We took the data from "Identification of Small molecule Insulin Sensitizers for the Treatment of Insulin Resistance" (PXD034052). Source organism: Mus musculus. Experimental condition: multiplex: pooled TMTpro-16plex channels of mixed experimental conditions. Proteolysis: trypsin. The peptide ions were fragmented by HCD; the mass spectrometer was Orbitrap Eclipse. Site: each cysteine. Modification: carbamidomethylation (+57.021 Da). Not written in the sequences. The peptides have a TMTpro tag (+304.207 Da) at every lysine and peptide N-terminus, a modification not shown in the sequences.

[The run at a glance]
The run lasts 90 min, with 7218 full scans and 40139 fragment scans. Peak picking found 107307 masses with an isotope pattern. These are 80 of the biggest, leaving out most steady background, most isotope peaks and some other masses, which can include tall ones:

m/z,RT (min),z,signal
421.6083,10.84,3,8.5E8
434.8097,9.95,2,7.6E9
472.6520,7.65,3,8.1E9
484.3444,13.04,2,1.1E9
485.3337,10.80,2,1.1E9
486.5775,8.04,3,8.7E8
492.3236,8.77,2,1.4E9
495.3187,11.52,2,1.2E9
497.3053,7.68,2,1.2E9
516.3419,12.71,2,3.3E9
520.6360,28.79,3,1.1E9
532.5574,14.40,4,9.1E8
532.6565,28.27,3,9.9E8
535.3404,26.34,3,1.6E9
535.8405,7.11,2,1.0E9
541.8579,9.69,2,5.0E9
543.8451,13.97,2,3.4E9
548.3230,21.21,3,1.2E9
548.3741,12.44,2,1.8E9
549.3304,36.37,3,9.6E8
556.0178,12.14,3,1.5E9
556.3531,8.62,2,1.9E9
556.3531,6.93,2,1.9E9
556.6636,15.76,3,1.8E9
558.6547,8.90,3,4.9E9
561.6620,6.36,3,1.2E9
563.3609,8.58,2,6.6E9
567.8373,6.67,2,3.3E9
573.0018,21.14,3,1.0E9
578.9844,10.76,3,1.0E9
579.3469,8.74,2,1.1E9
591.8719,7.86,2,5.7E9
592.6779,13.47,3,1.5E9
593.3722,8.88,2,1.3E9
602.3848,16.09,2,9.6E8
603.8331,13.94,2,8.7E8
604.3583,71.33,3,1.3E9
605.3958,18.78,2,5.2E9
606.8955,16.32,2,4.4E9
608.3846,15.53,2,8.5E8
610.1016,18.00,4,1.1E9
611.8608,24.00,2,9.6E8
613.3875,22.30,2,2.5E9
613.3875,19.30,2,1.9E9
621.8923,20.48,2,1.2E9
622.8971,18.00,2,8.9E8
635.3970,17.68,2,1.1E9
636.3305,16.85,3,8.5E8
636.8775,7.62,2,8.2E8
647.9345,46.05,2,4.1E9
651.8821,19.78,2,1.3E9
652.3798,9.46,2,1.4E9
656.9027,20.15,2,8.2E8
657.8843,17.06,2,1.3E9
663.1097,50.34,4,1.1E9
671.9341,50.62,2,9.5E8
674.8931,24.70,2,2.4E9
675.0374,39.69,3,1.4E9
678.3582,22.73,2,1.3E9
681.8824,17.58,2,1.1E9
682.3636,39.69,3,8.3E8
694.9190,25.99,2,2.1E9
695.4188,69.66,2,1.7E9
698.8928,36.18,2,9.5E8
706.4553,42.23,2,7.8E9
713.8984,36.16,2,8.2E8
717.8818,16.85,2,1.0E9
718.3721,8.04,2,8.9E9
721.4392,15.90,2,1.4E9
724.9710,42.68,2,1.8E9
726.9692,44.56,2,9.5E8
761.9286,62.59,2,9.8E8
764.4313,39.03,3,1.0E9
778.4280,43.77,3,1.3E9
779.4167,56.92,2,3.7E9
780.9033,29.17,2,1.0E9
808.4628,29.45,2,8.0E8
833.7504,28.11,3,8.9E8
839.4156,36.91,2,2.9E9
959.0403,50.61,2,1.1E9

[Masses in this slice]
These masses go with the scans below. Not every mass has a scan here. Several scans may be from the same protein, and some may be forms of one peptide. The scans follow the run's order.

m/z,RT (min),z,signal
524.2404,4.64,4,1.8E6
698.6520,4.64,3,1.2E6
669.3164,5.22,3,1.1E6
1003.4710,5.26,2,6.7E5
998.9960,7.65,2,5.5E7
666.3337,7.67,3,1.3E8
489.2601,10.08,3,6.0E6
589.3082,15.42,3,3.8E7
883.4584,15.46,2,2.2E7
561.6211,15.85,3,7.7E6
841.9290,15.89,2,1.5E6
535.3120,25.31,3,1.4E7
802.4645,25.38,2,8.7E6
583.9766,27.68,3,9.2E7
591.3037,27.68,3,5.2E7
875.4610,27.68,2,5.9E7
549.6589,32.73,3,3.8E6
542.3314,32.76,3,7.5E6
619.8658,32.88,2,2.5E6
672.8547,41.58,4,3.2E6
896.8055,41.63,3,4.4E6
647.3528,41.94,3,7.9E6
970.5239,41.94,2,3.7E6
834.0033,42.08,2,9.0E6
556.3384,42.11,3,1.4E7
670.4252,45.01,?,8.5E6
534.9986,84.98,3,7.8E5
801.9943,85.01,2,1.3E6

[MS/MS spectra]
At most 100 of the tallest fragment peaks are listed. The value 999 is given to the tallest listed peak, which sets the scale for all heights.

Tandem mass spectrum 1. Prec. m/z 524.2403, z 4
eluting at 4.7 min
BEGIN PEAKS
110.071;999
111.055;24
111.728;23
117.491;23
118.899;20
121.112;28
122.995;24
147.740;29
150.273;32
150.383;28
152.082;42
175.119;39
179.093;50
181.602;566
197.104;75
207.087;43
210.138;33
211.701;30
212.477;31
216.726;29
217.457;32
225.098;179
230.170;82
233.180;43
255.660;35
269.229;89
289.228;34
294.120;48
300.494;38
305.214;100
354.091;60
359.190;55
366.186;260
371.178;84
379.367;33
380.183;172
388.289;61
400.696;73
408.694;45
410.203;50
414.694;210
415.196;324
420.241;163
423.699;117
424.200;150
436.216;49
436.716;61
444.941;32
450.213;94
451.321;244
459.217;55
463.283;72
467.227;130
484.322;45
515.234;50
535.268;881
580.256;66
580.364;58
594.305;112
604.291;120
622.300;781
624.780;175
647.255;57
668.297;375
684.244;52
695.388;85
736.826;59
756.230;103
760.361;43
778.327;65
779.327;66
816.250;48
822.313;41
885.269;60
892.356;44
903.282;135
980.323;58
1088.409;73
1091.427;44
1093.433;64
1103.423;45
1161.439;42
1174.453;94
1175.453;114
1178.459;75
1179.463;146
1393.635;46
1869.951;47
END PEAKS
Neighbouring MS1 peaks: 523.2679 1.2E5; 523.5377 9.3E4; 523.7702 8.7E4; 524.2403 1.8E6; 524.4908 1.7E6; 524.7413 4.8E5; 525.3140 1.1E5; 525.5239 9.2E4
Annotation: 110.071 is imm. H, 197.104 is internal SH-CO, 207.087 is internal SH-H2O, 225.098 is internal SH, 305.214 is whole tag, 354.091 is internal DSE(+21.98), 371.178 is b4-H2O 2+, 380.183 is b4 2+, 414.694 is b5-H2O 2+, 415.196 is y4-NH3 2+, 420.241 is b1, 423.699 is b5 2+, 450.213 is b6-H2O 2+, 451.321 is y1, 459.217 is b6 2+, 467.227 is y5 2+, 535.268 is b2, 580.256 is y7-H2O 2+, 580.364 is y2, 594.305 is a3, 604.291 is b3-H2O, 622.300 is b3, 668.297 is y9 2+, 695.388 is y3, 736.826 is y10 2+, 822.313 is b12 2+
Possible identities: {"DDSHSAEDSEDEK, carrying a sodium ion in place of a proton (+21.982 Da) at an undetermined site": "90%"}

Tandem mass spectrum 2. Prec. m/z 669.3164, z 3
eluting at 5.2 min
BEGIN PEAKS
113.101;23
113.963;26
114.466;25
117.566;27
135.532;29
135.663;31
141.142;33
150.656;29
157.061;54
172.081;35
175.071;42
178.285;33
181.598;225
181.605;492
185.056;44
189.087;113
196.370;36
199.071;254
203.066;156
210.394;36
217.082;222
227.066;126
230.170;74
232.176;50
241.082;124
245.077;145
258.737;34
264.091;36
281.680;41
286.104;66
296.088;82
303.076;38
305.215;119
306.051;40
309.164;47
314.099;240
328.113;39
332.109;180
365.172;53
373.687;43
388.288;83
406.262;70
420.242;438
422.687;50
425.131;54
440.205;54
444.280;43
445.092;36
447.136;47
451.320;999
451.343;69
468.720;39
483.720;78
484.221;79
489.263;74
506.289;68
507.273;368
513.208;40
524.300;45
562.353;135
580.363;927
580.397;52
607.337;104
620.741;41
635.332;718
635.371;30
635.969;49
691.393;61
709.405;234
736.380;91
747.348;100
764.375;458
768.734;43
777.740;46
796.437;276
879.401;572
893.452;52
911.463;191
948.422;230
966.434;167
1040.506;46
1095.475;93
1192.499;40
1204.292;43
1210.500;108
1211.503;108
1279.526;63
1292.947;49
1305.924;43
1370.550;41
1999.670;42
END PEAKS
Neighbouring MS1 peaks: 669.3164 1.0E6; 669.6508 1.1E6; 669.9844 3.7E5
Annotation: 175.071 is internal DS-CO, 185.056 is internal DS-H2O, 189.087 is internal SE-CO, 199.071 is internal SE-H2O, 203.066 is internal DS, 217.082 is internal SE, 227.066 is internal ED-H2O, 245.077 is internal ED, 281.680 is y2-H2O 2+, 305.215 is whole tag, 314.099 is internal EDS-H2O, 332.109 is internal EDS, 420.242 is b1, 447.136 is internal DSED, 451.320 is y1, 489.263 is b2-H2O, 507.273 is b2, 562.353 is y2-H2O, 580.363 is y2, 607.337 is a3, 635.332 is b3, 691.393 is y3-H2O, 709.405 is y3, 736.380 is a4, 747.348 is b4-NH3, 764.375 is b4, 796.437 is y4, 879.401 is b5, 893.452 is y5-H2O, 911.463 is y5, 948.422 is b6-H2O, 966.434 is b6, 1040.506 is y6, 1095.475 is b7, 1192.499 is b8-H2O, 1210.500 is b8, 1211.503 is b8 isotope, 1279.526 is b9-H2O
Possible identities: {"N(+0.98)SQEDSEDSEEK": "99%"}

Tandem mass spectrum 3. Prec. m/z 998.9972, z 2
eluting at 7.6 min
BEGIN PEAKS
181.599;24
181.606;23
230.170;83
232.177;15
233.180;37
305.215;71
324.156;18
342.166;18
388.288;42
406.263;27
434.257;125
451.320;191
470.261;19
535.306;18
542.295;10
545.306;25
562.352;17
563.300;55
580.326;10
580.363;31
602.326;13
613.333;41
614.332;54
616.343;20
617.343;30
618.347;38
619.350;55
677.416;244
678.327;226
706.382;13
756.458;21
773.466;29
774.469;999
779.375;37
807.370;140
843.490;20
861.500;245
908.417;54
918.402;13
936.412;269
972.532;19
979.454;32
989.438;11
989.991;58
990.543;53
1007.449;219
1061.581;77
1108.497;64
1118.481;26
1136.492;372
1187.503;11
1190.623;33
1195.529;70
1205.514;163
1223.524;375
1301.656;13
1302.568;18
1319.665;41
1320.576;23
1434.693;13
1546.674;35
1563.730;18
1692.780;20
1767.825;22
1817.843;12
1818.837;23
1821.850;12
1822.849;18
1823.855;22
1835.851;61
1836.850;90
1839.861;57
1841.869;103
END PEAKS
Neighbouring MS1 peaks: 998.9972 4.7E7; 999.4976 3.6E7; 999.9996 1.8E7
Annotation: 305.215 is whole tag, 324.156 is internal PPE, 406.263 is a1, 434.257 is b1, 451.320 is y1, 535.306 is a2, 562.352 is y2-H2O, 563.300 is b2, 580.363 is y2, 677.416 is y3, 678.327 is b3, 756.458 is y4-H2O, 774.469 is y4, 779.375 is a4, 807.370 is b4, 843.490 is y5-H2O, 861.500 is y5, 908.417 is a5, 918.402 is b5-H2O, 936.412 is b5, 972.532 is y6-H2O, 979.454 is a6, 989.438 is b6-H2O, 989.991 is parent-H2O 2+, 990.543 is y6, 1007.449 is b6, 1061.581 is y7, 1108.497 is a7, 1118.481 is b7-H2O, 1136.492 is b7, 1190.623 is y8, 1195.529 is a8, 1205.514 is b8-H2O, 1223.524 is b8, 1301.656 is y9-H2O, 1302.568 is b9-H2O, 1319.665 is y9, 1320.576 is b9, 1434.693 is y10, 1546.674 is b11, 1563.730 is y11
Possible identities: {"EEDEEAESPPEK": "99%"}

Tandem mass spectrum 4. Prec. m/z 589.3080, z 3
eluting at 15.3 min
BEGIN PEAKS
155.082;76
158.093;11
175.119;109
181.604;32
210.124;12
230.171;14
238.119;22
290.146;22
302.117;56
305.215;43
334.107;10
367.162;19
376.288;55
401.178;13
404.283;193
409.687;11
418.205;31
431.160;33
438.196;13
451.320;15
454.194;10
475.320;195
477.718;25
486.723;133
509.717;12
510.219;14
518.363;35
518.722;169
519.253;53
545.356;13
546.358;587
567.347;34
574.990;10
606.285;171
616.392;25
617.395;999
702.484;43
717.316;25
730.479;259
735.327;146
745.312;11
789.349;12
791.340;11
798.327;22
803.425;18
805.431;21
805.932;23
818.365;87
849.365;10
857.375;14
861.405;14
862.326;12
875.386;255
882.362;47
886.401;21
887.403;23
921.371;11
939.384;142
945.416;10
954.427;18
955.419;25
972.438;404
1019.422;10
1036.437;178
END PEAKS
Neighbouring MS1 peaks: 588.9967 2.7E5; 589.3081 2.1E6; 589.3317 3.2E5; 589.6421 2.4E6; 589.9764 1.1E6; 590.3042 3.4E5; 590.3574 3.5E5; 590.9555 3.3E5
Annotation: 155.082 is internal PG, 158.093 is y1-NH3, 175.119 is y1, 290.146 is y2, 302.117 is internal PGM(+15.99), 305.215 is whole tag, 334.107 is internal GM(+15.99)E, 376.288 is a1, 401.178 is y3-NH3, 404.283 is b1, 418.205 is y3, 431.160 is internal PGM(+15.99)E, 475.320 is b2, 486.723 is y9-CH4SO 2+, 509.717 is y9-H2O 2+, 510.219 is y9-H2O 2+ isotope, 518.363 is a3, 518.722 is y9 2+, 519.253 is y4, 546.358 is b3, 606.285 is y5, 617.395 is b4, 702.484 is a5, 717.316 is y6-H2O, 730.479 is b5, 735.327 is y6, 818.365 is y7-CH4SO, 875.386 is y8-CH4SO, 882.362 is y7, 921.371 is y8-H2O, 939.384 is y8, 972.438 is y9-CH4SO, 1036.437 is y9
Possible identities: {"VAAALPGM(+15.99)ESTQDR": "99%"}

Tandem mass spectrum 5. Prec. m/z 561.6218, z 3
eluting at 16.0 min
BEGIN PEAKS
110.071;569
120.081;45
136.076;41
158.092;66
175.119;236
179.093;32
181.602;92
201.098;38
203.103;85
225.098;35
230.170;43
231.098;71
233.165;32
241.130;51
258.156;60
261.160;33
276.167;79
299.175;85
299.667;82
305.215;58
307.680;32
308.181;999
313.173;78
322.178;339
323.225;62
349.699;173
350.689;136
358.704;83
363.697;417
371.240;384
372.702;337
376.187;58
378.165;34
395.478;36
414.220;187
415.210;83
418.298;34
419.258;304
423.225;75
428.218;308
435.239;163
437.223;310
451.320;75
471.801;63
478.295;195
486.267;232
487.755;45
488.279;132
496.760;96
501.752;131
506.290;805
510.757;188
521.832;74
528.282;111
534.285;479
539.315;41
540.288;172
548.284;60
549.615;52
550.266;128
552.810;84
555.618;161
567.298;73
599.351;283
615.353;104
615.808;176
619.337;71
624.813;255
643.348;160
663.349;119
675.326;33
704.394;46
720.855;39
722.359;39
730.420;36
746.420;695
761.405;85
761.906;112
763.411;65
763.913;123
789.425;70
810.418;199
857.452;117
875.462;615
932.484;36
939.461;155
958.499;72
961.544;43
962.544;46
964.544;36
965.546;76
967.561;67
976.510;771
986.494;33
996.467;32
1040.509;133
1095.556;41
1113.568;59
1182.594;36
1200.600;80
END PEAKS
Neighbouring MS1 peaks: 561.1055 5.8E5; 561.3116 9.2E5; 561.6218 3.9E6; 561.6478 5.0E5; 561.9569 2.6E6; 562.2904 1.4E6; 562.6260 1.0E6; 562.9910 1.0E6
Annotation: 110.071 is imm. H, 120.081 is imm. F, 158.092 is y1-NH3, 175.119 is y1, 203.103 is internal TE-CO, 225.098 is internal SH, 231.098 is internal TE, 233.165 is internal FL-CO, 258.156 is y2-CH4SO, 261.160 is internal FL, 305.215 is whole tag, 313.173 is b3-H2O 2+, 322.178 is b3 2+, 363.697 is b4-H2O 2+, 371.240 is y3-CH4SO, 372.702 is b4 2+, 376.187 is internal FLD, 378.165 is internal TEF, 419.258 is b1, 428.218 is b5-H2O 2+, 435.239 is y3, 437.223 is b5 2+, 478.295 is a2, 486.267 is y4-CH4SO, 488.279 is b2-H2O, 501.752 is b6-H2O 2+, 506.290 is b2, 510.757 is b6 2+, 540.288 is parent-CH4SO 3+, 550.266 is y4, 555.618 is parent-H2O 3+, 567.298 is b7 2+, 599.351 is y5-CH4SO, 615.353 is a3, 615.808 is b8-H2O 2+, 624.813 is b8 2+, 643.348 is b3, 663.349 is y5, 746.420 is y6-CH4SO, 810.418 is y6, 875.462 is y7-CH4SO, 939.461 is y7, 976.510 is y8-CH4SO, 1040.509 is y8, 1113.568 is y9-CH4SO, 1200.600 is y10-CH4SO
Possible identities: {"NSHTEFLDIM(+15.99)R": "99%"}

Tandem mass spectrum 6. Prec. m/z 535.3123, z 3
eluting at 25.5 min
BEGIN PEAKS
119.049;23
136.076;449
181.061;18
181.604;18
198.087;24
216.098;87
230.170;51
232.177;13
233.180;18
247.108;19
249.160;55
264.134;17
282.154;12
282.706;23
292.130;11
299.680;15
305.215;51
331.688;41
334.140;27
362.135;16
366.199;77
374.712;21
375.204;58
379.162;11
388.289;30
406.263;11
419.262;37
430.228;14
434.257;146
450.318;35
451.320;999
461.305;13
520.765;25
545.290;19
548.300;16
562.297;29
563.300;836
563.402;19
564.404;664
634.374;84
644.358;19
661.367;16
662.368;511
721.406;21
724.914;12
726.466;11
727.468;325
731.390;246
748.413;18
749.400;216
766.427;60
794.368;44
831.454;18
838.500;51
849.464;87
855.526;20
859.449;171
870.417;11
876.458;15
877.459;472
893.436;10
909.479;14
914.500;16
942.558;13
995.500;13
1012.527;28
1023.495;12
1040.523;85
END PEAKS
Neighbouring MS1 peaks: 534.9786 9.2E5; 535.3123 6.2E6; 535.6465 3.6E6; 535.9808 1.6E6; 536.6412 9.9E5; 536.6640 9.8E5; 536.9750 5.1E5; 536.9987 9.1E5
Annotation: 136.076 is imm. Y, 198.087 is internal SQ-H2O, 216.098 is internal SQ, 264.134 is internal QY-CO, 282.706 is y2 2+, 292.130 is internal QY, 305.215 is whole tag, 379.162 is internal SQY, 406.263 is a1, 434.257 is b1, 451.320 is y1, 545.290 is b2-H2O, 563.300 is b2, 564.404 is y2, 634.374 is a3, 644.358 is b3-H2O, 662.368 is b3, 721.406 is a4, 727.468 is y3, 731.390 is b4-H2O, 749.400 is b4, 838.500 is y4-NH3, 849.464 is a5, 855.526 is y4, 859.449 is b5-H2O, 877.459 is b5, 942.558 is y5, 1012.527 is a6, 1023.495 is b6-NH3, 1040.523 is b6
Possible identities: {"EEVSQYLK": "99%"}

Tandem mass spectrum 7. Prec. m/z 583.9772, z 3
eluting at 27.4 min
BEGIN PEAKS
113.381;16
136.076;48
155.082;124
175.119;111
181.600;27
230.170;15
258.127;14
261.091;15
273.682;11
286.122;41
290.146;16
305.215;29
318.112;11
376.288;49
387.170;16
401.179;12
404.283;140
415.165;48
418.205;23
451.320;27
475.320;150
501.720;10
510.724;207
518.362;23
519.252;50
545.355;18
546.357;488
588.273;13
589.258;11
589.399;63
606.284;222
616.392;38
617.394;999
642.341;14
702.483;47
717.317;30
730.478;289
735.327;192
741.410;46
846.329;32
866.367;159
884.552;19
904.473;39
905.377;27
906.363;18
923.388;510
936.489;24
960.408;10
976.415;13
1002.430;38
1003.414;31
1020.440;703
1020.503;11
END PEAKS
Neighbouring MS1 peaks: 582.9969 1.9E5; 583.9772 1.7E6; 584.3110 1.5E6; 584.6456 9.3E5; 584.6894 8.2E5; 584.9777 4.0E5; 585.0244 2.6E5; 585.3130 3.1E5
Relative to scan 4, the neutral mass is about 15.99 Da lighter. Recurring here: that scan's b4, b5, y1, y2, y3, y4, y5 and y6. Moved by the same mass, divided by the ion's charge: that scan's y7 to 866.367, y8 to 923.388, y9 to 1020.440, y9 2+ to 510.724.
Annotation: 155.082 is internal PG, 175.119 is y1, 261.091 is internal ME, 286.122 is internal PGM, 290.146 is y2, 305.215 is whole tag, 318.112 is internal GME, 376.288 is a1, 401.179 is y3-NH3, 404.283 is b1, 415.165 is internal PGME, 418.205 is y3, 475.320 is b2, 501.720 is y9-H2O 2+, 510.724 is y9 2+, 518.362 is a3, 519.252 is y4, 546.357 is b3, 588.273 is y5-H2O, 589.258 is y5-NH3, 589.399 is a4, 606.284 is y5, 617.394 is b4, 702.483 is a5, 717.317 is y6-H2O, 730.478 is b5, 735.327 is y6, 866.367 is y7, 884.552 is b7, 905.377 is y8-H2O, 906.363 is y8-NH3, 923.388 is y8, 1002.430 is y9-H2O, 1003.414 is y9-NH3, 1020.440 is y9
Possible identities: {"VAAALPGMESTQDR": "99%"}

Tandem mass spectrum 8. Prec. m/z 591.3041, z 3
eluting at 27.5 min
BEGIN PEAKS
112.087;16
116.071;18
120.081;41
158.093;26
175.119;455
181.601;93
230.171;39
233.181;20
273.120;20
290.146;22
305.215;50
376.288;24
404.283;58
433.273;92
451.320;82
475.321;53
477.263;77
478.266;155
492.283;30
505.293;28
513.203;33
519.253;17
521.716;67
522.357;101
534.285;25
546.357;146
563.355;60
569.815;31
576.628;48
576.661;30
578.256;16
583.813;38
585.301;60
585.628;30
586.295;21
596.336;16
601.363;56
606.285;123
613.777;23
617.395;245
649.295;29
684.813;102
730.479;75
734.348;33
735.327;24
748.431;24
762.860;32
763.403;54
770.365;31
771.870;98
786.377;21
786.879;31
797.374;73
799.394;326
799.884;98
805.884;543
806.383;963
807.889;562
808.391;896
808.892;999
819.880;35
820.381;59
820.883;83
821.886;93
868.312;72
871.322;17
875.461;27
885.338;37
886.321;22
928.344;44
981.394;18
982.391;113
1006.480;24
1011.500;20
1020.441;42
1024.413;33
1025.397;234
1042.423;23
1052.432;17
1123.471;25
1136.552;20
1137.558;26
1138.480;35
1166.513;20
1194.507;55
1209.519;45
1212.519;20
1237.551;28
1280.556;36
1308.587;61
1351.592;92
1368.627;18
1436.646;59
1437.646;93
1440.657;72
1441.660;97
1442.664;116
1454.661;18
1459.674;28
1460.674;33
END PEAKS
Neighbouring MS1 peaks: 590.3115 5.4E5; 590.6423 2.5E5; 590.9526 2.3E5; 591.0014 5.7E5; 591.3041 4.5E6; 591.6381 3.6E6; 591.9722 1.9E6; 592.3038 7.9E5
Relative to scan 7, the neutral mass is about 21.98 Da heavier. Shared peaks include that scan's b2, b3, b4, b5, y1, y2, y4 and y5. Shifted by that mass, divided by the ion's charge: that scan's y9 to 1042.423, y9 2+ to 521.716.
Annotation: 112.087 is imm. R-NH3, 158.093 is y1-NH3, 175.119 is y1, 273.120 is y2-NH3, 290.146 is y2, 305.215 is whole tag, 376.288 is a1, 404.283 is b1, 475.321 is b2, 513.203 is y9-NH3 2+, 519.253 is y4, 521.716 is y9 2+, 546.357 is b3, 578.256 is y10 2+, 585.301 is parent-H2O 3+, 585.628 is parent-NH3 3+, 606.285 is y5, 613.777 is y11 2+, 617.395 is b4, 649.295 is y12 2+, 684.813 is y13 2+, 730.479 is b5, 871.322 is y7-NH3, 928.344 is y8-NH3, 1024.413 is y9-H2O, 1025.397 is y9-NH3, 1042.423 is y9, 1138.480 is y10-NH3, 1209.519 is y11-NH3, 1280.556 is y12-NH3, 1351.592 is y13-NH3, 1368.627 is y13
Possible identities: {"VAAALPGMESTQDR plus a sodium ion in place of a proton (+21.982 Da), site not determined": "90%"}

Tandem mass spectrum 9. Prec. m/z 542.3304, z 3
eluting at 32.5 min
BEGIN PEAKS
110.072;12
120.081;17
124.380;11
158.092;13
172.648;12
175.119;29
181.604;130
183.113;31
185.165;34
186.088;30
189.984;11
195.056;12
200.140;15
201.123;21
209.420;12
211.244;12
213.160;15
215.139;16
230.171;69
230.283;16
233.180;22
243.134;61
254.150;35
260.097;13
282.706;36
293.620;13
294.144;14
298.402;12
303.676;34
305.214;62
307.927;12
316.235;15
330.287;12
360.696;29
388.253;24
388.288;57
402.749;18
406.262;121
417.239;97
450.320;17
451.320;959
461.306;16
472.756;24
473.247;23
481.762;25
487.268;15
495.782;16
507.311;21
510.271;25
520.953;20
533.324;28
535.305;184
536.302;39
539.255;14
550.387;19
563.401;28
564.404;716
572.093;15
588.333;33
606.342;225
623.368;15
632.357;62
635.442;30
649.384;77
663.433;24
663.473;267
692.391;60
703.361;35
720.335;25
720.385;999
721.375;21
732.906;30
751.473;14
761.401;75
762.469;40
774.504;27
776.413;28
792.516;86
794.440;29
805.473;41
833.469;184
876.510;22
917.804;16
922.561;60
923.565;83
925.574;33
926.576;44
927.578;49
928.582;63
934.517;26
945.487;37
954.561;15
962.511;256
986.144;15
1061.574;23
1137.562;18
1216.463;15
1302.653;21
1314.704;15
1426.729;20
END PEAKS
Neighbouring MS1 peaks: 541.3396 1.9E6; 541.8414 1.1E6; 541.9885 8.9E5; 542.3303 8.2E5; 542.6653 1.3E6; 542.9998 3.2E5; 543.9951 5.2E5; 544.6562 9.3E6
Annotation: 158.092 is internal AN-CO, 185.165 is internal VL-CO, 186.088 is internal AN, 213.160 is internal VL, 215.139 is internal LE-CO, 243.134 is internal LE, 282.706 is y2 2+, 305.214 is whole tag, 406.262 is b1, 451.320 is y1, 507.311 is a2, 535.305 is b2, 564.404 is y2, 588.333 is b3-H2O, 606.342 is b3, 663.473 is y3, 692.391 is a4, 703.361 is b4-NH3, 720.385 is b4, 774.504 is y4-H2O, 792.516 is y4, 805.473 is a5, 833.469 is b5, 934.517 is a6, 945.487 is b6-NH3, 962.511 is b6, 1061.574 is b7
Possible identities: {"TEANLEVLK": "99%"}

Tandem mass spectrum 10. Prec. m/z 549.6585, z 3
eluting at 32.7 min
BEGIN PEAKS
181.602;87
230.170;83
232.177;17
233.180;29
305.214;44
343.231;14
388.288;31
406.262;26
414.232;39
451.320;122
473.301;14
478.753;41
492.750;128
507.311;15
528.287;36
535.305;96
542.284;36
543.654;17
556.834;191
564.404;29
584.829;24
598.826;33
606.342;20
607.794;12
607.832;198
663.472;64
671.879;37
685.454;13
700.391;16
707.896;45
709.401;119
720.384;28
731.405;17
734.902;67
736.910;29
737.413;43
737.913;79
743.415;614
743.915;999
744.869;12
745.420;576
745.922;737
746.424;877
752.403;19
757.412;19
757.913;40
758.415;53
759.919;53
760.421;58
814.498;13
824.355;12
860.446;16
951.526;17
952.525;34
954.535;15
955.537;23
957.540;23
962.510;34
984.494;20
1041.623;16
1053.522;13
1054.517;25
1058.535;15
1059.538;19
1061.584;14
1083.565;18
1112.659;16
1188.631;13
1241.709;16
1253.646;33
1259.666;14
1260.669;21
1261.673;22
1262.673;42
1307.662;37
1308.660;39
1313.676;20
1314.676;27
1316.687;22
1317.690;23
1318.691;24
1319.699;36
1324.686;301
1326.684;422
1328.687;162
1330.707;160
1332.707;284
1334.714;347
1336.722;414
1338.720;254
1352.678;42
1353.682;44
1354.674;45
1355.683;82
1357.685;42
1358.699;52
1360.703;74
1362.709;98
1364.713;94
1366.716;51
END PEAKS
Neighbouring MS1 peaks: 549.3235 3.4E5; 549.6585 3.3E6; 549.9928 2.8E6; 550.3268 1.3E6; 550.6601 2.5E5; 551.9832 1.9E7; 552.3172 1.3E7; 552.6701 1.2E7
Annotation: 305.214 is whole tag, 406.262 is b1, 451.320 is y1, 507.311 is a2, 535.305 is b2, 543.654 is parent-H2O 3+, 556.834 is y7 2+, 564.404 is y2, 606.342 is b3, 663.472 is y3, 720.384 is b4, 814.498 is y4, 984.494 is b6, 1041.623 is y6, 1083.565 is b7, 1112.659 is y7, 1241.709 is y8
Possible identities: {"TEANLEVLK and a sodium ion in place of a proton (+21.982 Da), position not fixed by the fragments": "40%", "other": "60%"}

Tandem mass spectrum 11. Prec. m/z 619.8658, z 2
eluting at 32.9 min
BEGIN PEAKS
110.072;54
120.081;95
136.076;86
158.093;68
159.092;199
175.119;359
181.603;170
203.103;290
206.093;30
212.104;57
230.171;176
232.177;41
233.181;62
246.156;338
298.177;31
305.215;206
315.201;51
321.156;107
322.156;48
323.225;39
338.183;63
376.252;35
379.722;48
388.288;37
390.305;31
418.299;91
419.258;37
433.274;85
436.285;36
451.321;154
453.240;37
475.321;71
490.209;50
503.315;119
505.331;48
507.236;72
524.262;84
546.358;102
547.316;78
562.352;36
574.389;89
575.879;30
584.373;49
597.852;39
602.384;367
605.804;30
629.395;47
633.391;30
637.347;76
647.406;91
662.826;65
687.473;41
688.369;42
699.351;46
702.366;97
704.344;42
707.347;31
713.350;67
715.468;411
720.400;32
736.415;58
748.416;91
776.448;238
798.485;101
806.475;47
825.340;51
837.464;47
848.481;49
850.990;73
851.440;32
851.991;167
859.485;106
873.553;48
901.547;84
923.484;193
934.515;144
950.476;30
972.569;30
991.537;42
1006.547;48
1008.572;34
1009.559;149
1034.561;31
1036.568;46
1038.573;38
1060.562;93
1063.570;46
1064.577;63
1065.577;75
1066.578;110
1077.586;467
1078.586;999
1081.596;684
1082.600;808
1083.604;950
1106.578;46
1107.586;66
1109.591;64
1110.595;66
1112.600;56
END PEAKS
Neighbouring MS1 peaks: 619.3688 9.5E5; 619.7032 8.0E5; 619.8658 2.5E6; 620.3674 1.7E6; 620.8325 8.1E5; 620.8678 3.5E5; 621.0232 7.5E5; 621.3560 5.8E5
Annotation: 136.076 is imm. Y, 158.093 is y1-NH3, 159.092 is imm. W, 175.119 is y1, 305.215 is whole tag, 321.156 is y2-NH3, 338.183 is y2, 475.321 is a2, 503.315 is b2, 507.236 is y3-NH3, 524.262 is y3, 574.389 is a3, 584.373 is b3-H2O, 602.384 is b3, 637.347 is y4, 687.473 is a4, 715.468 is b4, 736.415 is y5, 837.464 is y6, 873.553 is a5, 901.547 is b5
Possible identities: {"PTVIWYR": "99%"}

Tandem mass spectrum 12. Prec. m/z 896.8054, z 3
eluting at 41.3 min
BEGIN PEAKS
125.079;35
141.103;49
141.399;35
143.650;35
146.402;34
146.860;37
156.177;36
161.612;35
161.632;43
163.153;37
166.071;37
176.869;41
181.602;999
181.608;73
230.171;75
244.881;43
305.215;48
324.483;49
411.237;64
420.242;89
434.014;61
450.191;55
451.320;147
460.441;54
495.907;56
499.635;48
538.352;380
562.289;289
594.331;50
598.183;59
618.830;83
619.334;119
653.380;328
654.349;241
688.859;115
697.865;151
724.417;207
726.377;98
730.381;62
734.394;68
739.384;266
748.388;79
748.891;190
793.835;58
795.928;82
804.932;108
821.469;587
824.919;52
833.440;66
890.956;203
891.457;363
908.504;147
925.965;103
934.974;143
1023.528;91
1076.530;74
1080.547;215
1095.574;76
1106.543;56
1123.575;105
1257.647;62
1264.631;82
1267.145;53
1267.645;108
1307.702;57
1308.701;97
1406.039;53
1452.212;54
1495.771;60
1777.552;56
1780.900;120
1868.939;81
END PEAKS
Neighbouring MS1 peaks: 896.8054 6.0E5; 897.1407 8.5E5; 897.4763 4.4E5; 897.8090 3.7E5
Annotation: 305.215 is whole tag, 411.237 is y5 2+, 420.242 is b1, 451.320 is y1, 538.352 is y2, 562.289 is b7 2+, 618.830 is b8 2+, 619.334 is b8 2+ isotope, 653.380 is y3, 654.349 is b9 2+, 688.859 is b10-H2O 2+, 697.865 is b10 2+, 724.417 is y4, 739.384 is b11-H2O 2+, 748.388 is b11 2+, 795.928 is b12-H2O 2+, 804.932 is b12 2+, 821.469 is y5, 833.440 is b13 2+, 890.956 is b14 2+, 891.457 is y15 2+, 908.504 is y6, 925.965 is b15-NH3 2+, 1023.528 is y7, 1080.547 is y8, 1095.574 is a7, 1106.543 is b7-NH3, 1123.575 is b7, 1307.702 is b9, 1495.771 is b11, 1780.900 is b14
Possible identities: {"DRPSFSEIASTLGDSPADSK": "99%"}

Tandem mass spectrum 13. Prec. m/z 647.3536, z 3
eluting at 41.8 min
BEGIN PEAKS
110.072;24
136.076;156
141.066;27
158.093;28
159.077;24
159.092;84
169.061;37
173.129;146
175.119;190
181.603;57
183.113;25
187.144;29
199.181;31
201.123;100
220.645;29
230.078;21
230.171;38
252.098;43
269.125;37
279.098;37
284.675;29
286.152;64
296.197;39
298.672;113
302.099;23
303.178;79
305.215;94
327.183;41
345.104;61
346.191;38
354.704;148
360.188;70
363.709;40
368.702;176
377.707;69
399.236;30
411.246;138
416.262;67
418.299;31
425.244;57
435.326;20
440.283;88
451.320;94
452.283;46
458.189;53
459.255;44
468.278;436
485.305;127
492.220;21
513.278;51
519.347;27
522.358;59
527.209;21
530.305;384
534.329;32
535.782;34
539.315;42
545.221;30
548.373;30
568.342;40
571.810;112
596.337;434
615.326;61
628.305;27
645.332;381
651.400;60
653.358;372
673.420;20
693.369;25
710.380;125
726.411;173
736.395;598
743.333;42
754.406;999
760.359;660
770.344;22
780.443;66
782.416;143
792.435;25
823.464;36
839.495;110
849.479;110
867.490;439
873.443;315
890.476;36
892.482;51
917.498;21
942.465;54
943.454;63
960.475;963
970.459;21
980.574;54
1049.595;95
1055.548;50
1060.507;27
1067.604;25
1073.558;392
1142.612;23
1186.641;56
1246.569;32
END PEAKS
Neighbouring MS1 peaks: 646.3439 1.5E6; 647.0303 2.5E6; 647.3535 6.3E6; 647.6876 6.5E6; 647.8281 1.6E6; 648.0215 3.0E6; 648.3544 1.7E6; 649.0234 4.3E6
Annotation: 136.076 is imm. Y, 141.066 is internal GT-H2O, 158.093 is y1-NH3, 159.077 is internal GT, 173.129 is internal LS-CO, 175.119 is y1, 183.113 is internal LS-H2O, 201.123 is internal LS, 230.078 is internal DN, 286.152 is y2-NH3, 303.178 is y2, 305.215 is whole tag, 345.104 is internal DDN, 399.236 is y3-NH3, 416.262 is y3, 440.283 is a1, 458.189 is internal IDDN, 468.278 is b1, 513.278 is y4-NH3, 530.305 is y4, 568.342 is a2, 596.337 is b2, 628.305 is y5-NH3, 645.332 is y5, 653.358 is b3, 726.411 is a4, 736.395 is b4-H2O, 743.333 is y6-NH3, 754.406 is b4, 760.359 is y6, 839.495 is a5, 849.479 is b5-H2O, 867.490 is b5, 873.443 is y7, 942.465 is y8-H2O, 943.454 is y8-NH3, 960.475 is y8, 980.574 is b6, 1049.595 is b7-H2O, 1055.548 is y9-H2O, 1067.604 is b7, 1073.558 is y9, 1186.641 is y10
Possible identities: {"YQGTILSIDDNLQR": "99%"}

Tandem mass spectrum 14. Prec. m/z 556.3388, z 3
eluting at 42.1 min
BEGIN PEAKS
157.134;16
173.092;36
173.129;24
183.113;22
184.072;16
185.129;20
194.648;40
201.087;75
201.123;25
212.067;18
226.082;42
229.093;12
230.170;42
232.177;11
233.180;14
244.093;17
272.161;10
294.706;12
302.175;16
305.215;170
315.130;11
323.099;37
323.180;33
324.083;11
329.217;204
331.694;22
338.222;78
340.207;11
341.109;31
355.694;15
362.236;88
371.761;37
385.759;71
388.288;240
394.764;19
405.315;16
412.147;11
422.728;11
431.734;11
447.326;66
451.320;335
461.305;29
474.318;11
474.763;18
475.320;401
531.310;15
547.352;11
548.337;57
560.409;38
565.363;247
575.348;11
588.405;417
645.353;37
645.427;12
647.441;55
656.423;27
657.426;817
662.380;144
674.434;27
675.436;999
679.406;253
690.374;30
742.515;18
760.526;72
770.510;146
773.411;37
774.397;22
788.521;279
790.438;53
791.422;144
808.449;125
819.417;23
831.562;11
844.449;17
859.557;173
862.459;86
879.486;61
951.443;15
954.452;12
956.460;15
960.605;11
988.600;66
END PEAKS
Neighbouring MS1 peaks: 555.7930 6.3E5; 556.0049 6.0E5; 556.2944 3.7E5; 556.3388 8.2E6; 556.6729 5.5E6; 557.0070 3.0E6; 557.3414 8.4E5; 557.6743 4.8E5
Annotation: 157.134 is internal LA-CO, 173.092 is internal AE-CO, 173.129 is internal LS-CO, 183.113 is internal LS-H2O, 185.129 is internal LA, 201.087 is internal AE, 201.123 is internal LS, 226.082 is internal EN-H2O, 229.093 is internal NN, 244.093 is internal EN, 272.161 is internal SLA, 305.215 is whole tag, 315.130 is internal AEN, 331.694 is y3-NH3 2+, 340.207 is y3 2+, 362.236 is b1, 431.734 is y5-NH3 2+, 447.326 is a2, 451.320 is y1, 475.320 is b2, 547.352 is y2-H2O, 548.337 is y2-NH3, 560.409 is a3, 565.363 is y2, 588.405 is b3, 647.441 is a4, 657.426 is b4-H2O, 662.380 is y3-NH3, 675.436 is b4, 679.406 is y3, 760.526 is a5, 770.510 is b5-H2O, 788.521 is b5, 790.438 is y4-H2O, 791.422 is y4-NH3, 808.449 is y4, 831.562 is a6, 859.557 is b6, 862.459 is y5-NH3, 879.486 is y5, 960.605 is a7, 988.600 is b7
Possible identities: {"GLLSLAENNK": "99%"}

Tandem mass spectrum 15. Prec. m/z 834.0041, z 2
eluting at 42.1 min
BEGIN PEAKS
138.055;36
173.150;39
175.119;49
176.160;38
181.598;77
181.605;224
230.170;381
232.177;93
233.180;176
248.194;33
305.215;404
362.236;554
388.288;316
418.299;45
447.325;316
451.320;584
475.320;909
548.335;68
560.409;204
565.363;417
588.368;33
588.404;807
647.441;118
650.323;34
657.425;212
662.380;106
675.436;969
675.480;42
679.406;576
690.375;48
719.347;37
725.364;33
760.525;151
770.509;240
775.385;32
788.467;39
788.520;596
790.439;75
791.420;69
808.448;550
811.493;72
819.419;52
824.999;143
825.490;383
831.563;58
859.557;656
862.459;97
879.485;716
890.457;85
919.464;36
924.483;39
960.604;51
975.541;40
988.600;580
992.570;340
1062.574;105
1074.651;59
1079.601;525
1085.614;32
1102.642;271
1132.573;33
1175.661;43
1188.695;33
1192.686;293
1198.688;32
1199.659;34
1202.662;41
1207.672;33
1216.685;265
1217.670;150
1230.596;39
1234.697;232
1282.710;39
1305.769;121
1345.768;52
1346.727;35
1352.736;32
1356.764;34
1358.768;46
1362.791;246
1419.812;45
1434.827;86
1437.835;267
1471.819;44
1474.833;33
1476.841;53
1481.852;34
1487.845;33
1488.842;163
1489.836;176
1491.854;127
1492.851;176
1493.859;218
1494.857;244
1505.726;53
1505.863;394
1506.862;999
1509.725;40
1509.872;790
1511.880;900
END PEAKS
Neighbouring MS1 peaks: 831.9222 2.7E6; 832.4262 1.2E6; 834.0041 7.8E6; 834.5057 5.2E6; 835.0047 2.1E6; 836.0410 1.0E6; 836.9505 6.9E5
Same neutral mass as scan 14, in a different charge state and at about the same time. Shared peaks include that scan's b5, b6, b7, y1, y2, y3, y4 and y5.
Annotation: 305.215 is whole tag, 362.236 is b1, 447.325 is a2, 451.320 is y1, 475.320 is b2, 548.335 is y2-NH3, 560.409 is a3, 565.363 is y2, 588.404 is b3, 647.441 is a4, 657.425 is b4-H2O, 662.380 is y3-NH3, 675.436 is b4, 679.406 is y3, 760.525 is a5, 770.509 is b5-H2O, 788.520 is b5, 790.439 is y4-H2O, 791.420 is y4-NH3, 808.448 is y4, 824.999 is parent-H2O 2+, 825.490 is parent-NH3 2+, 831.563 is a6, 859.557 is b6, 862.459 is y5-NH3, 879.485 is y5, 960.604 is a7, 975.541 is y6-NH3, 988.600 is b7, 992.570 is y6, 1062.574 is y7-NH3, 1074.651 is a8, 1079.601 is y7, 1085.614 is b8-NH3, 1102.642 is b8, 1175.661 is y8-NH3, 1188.695 is a9, 1192.686 is y8, 1199.659 is b9-NH3, 1216.685 is b9, 1305.769 is y9
Possible identities: {"GLLSLAENNK": "99%"}

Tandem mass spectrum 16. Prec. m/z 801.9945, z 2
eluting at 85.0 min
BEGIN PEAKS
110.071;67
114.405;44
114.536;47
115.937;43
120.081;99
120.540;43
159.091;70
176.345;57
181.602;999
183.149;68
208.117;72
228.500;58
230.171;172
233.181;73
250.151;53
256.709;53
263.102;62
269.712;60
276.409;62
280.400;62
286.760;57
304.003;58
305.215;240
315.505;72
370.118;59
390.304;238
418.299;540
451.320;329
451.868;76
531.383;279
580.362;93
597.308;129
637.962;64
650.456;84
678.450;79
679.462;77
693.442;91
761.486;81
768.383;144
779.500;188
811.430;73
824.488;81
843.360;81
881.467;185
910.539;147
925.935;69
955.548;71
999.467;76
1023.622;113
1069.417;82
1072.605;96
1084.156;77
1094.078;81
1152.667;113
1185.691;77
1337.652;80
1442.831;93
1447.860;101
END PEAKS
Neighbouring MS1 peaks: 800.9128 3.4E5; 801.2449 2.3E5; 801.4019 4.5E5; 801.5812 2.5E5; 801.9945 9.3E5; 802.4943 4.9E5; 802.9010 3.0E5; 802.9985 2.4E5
Annotation: 120.081 is imm. F, 305.215 is whole tag, 390.304 is a1, 418.299 is b1, 451.320 is y1, 531.383 is b2, 580.362 is y2, 650.456 is a3, 678.450 is b3, 693.442 is y3, 761.486 is b4-H2O, 779.500 is b4, 824.488 is y4, 910.539 is b5, 1023.622 is b6, 1072.605 is y6, 1152.667 is b7, 1185.691 is y7
Possible identities: {"LLFTMLEK": "99%"}

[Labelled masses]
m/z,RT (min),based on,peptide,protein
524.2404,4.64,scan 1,"DDSHSAEDSEDEK plus a sodium ion in place of a proton (+21.982 Da), site not determined",Nucks1
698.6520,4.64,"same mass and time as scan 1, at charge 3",DDSHSAEDSEDEK with a sodium ion in place of a proton (+21.982 Da) (unlocalised),Nucks1
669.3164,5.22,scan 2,N(+0.98)SQEDSEDSEEK,Nucks1
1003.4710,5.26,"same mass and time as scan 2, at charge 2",N(+0.98)SQEDSEDSEEK,Nucks1
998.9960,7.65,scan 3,EEDEEAESPPEK,Nucks1
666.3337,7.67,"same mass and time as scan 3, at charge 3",EEDEEAESPPEK,Nucks1
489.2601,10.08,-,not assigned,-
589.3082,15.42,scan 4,VAAALPGM(+15.99)ESTQDR,Rab6a
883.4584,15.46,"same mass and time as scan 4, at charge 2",VAAALPGM(+15.99)ESTQDR,Rab6a
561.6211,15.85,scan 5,NSHTEFLDIM(+15.99)R,Tatdn1
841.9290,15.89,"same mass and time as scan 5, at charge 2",NSHTEFLDIM(+15.99)R,Tatdn1
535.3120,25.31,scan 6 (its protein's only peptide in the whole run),EEVSQYLK,Ptrhd1 (rests on one peptide)
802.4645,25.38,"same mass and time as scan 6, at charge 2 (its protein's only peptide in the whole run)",EEVSQYLK,Ptrhd1 (rests on one peptide)
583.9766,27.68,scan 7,VAAALPGMESTQDR,Rab6a
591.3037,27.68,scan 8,VAAALPGMESTQDR with a sodium ion in place of a proton (+21.982 Da) (unlocalised),Rab6a
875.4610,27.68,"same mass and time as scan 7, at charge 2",VAAALPGMESTQDR,Rab6a
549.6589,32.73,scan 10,TEANLEVLK with a sodium ion in place of a proton (+21.982 Da); the site is not settled (only a guess),"Tatdn1, if the peptide is right"
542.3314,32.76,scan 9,TEANLEVLK,Tatdn1
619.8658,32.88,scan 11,PTVIWYR,Ptk7
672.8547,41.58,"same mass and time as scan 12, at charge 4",DRPSFSEIASTLGDSPADSK,Ptk7
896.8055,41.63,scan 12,DRPSFSEIASTLGDSPADSK,Ptk7
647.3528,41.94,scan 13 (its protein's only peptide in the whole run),YQGTILSIDDNLQR,"DSG1 of Homo sapiens, a contaminant (rests on one peptide)"
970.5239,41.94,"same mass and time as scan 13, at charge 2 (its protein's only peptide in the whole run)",YQGTILSIDDNLQR,"DSG1 of Homo sapiens, a contaminant (rests on one peptide)"
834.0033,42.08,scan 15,GLLSLAENNK,Tatdn1
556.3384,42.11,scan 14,GLLSLAENNK,Tatdn1
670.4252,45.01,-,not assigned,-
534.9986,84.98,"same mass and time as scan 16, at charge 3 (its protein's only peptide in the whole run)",LLFTMLEK,Ncapd2 (rests on one peptide)
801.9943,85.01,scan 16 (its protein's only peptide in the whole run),LLFTMLEK,Ncapd2 (rests on one peptide)

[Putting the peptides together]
- Scans 1, 2 and 3: 3 peptides of Nuclear ubiquitous casein and cyclin-dependent kinase substrate 1 (Nucks1, Q80XU3). These scans cover residues 53-64, 71-83 and 207-218 of its 234 residues.
- Scans 5, 9, 14 and 15: 3 peptides of Deoxyribonuclease TATDN1 (Tatdn1, Q6P8M1). These scans cover residues 95-104, 152-162 and 202-210 of its 295 residues. Scan 10 may belong here too.
- Scans 11 and 12: 2 peptides of Inactive tyrosine-protein kinase 7 (Ptk7, Q8BKG3). These scans cover residues 433-439 and 1042-1061 of its 1062 residues.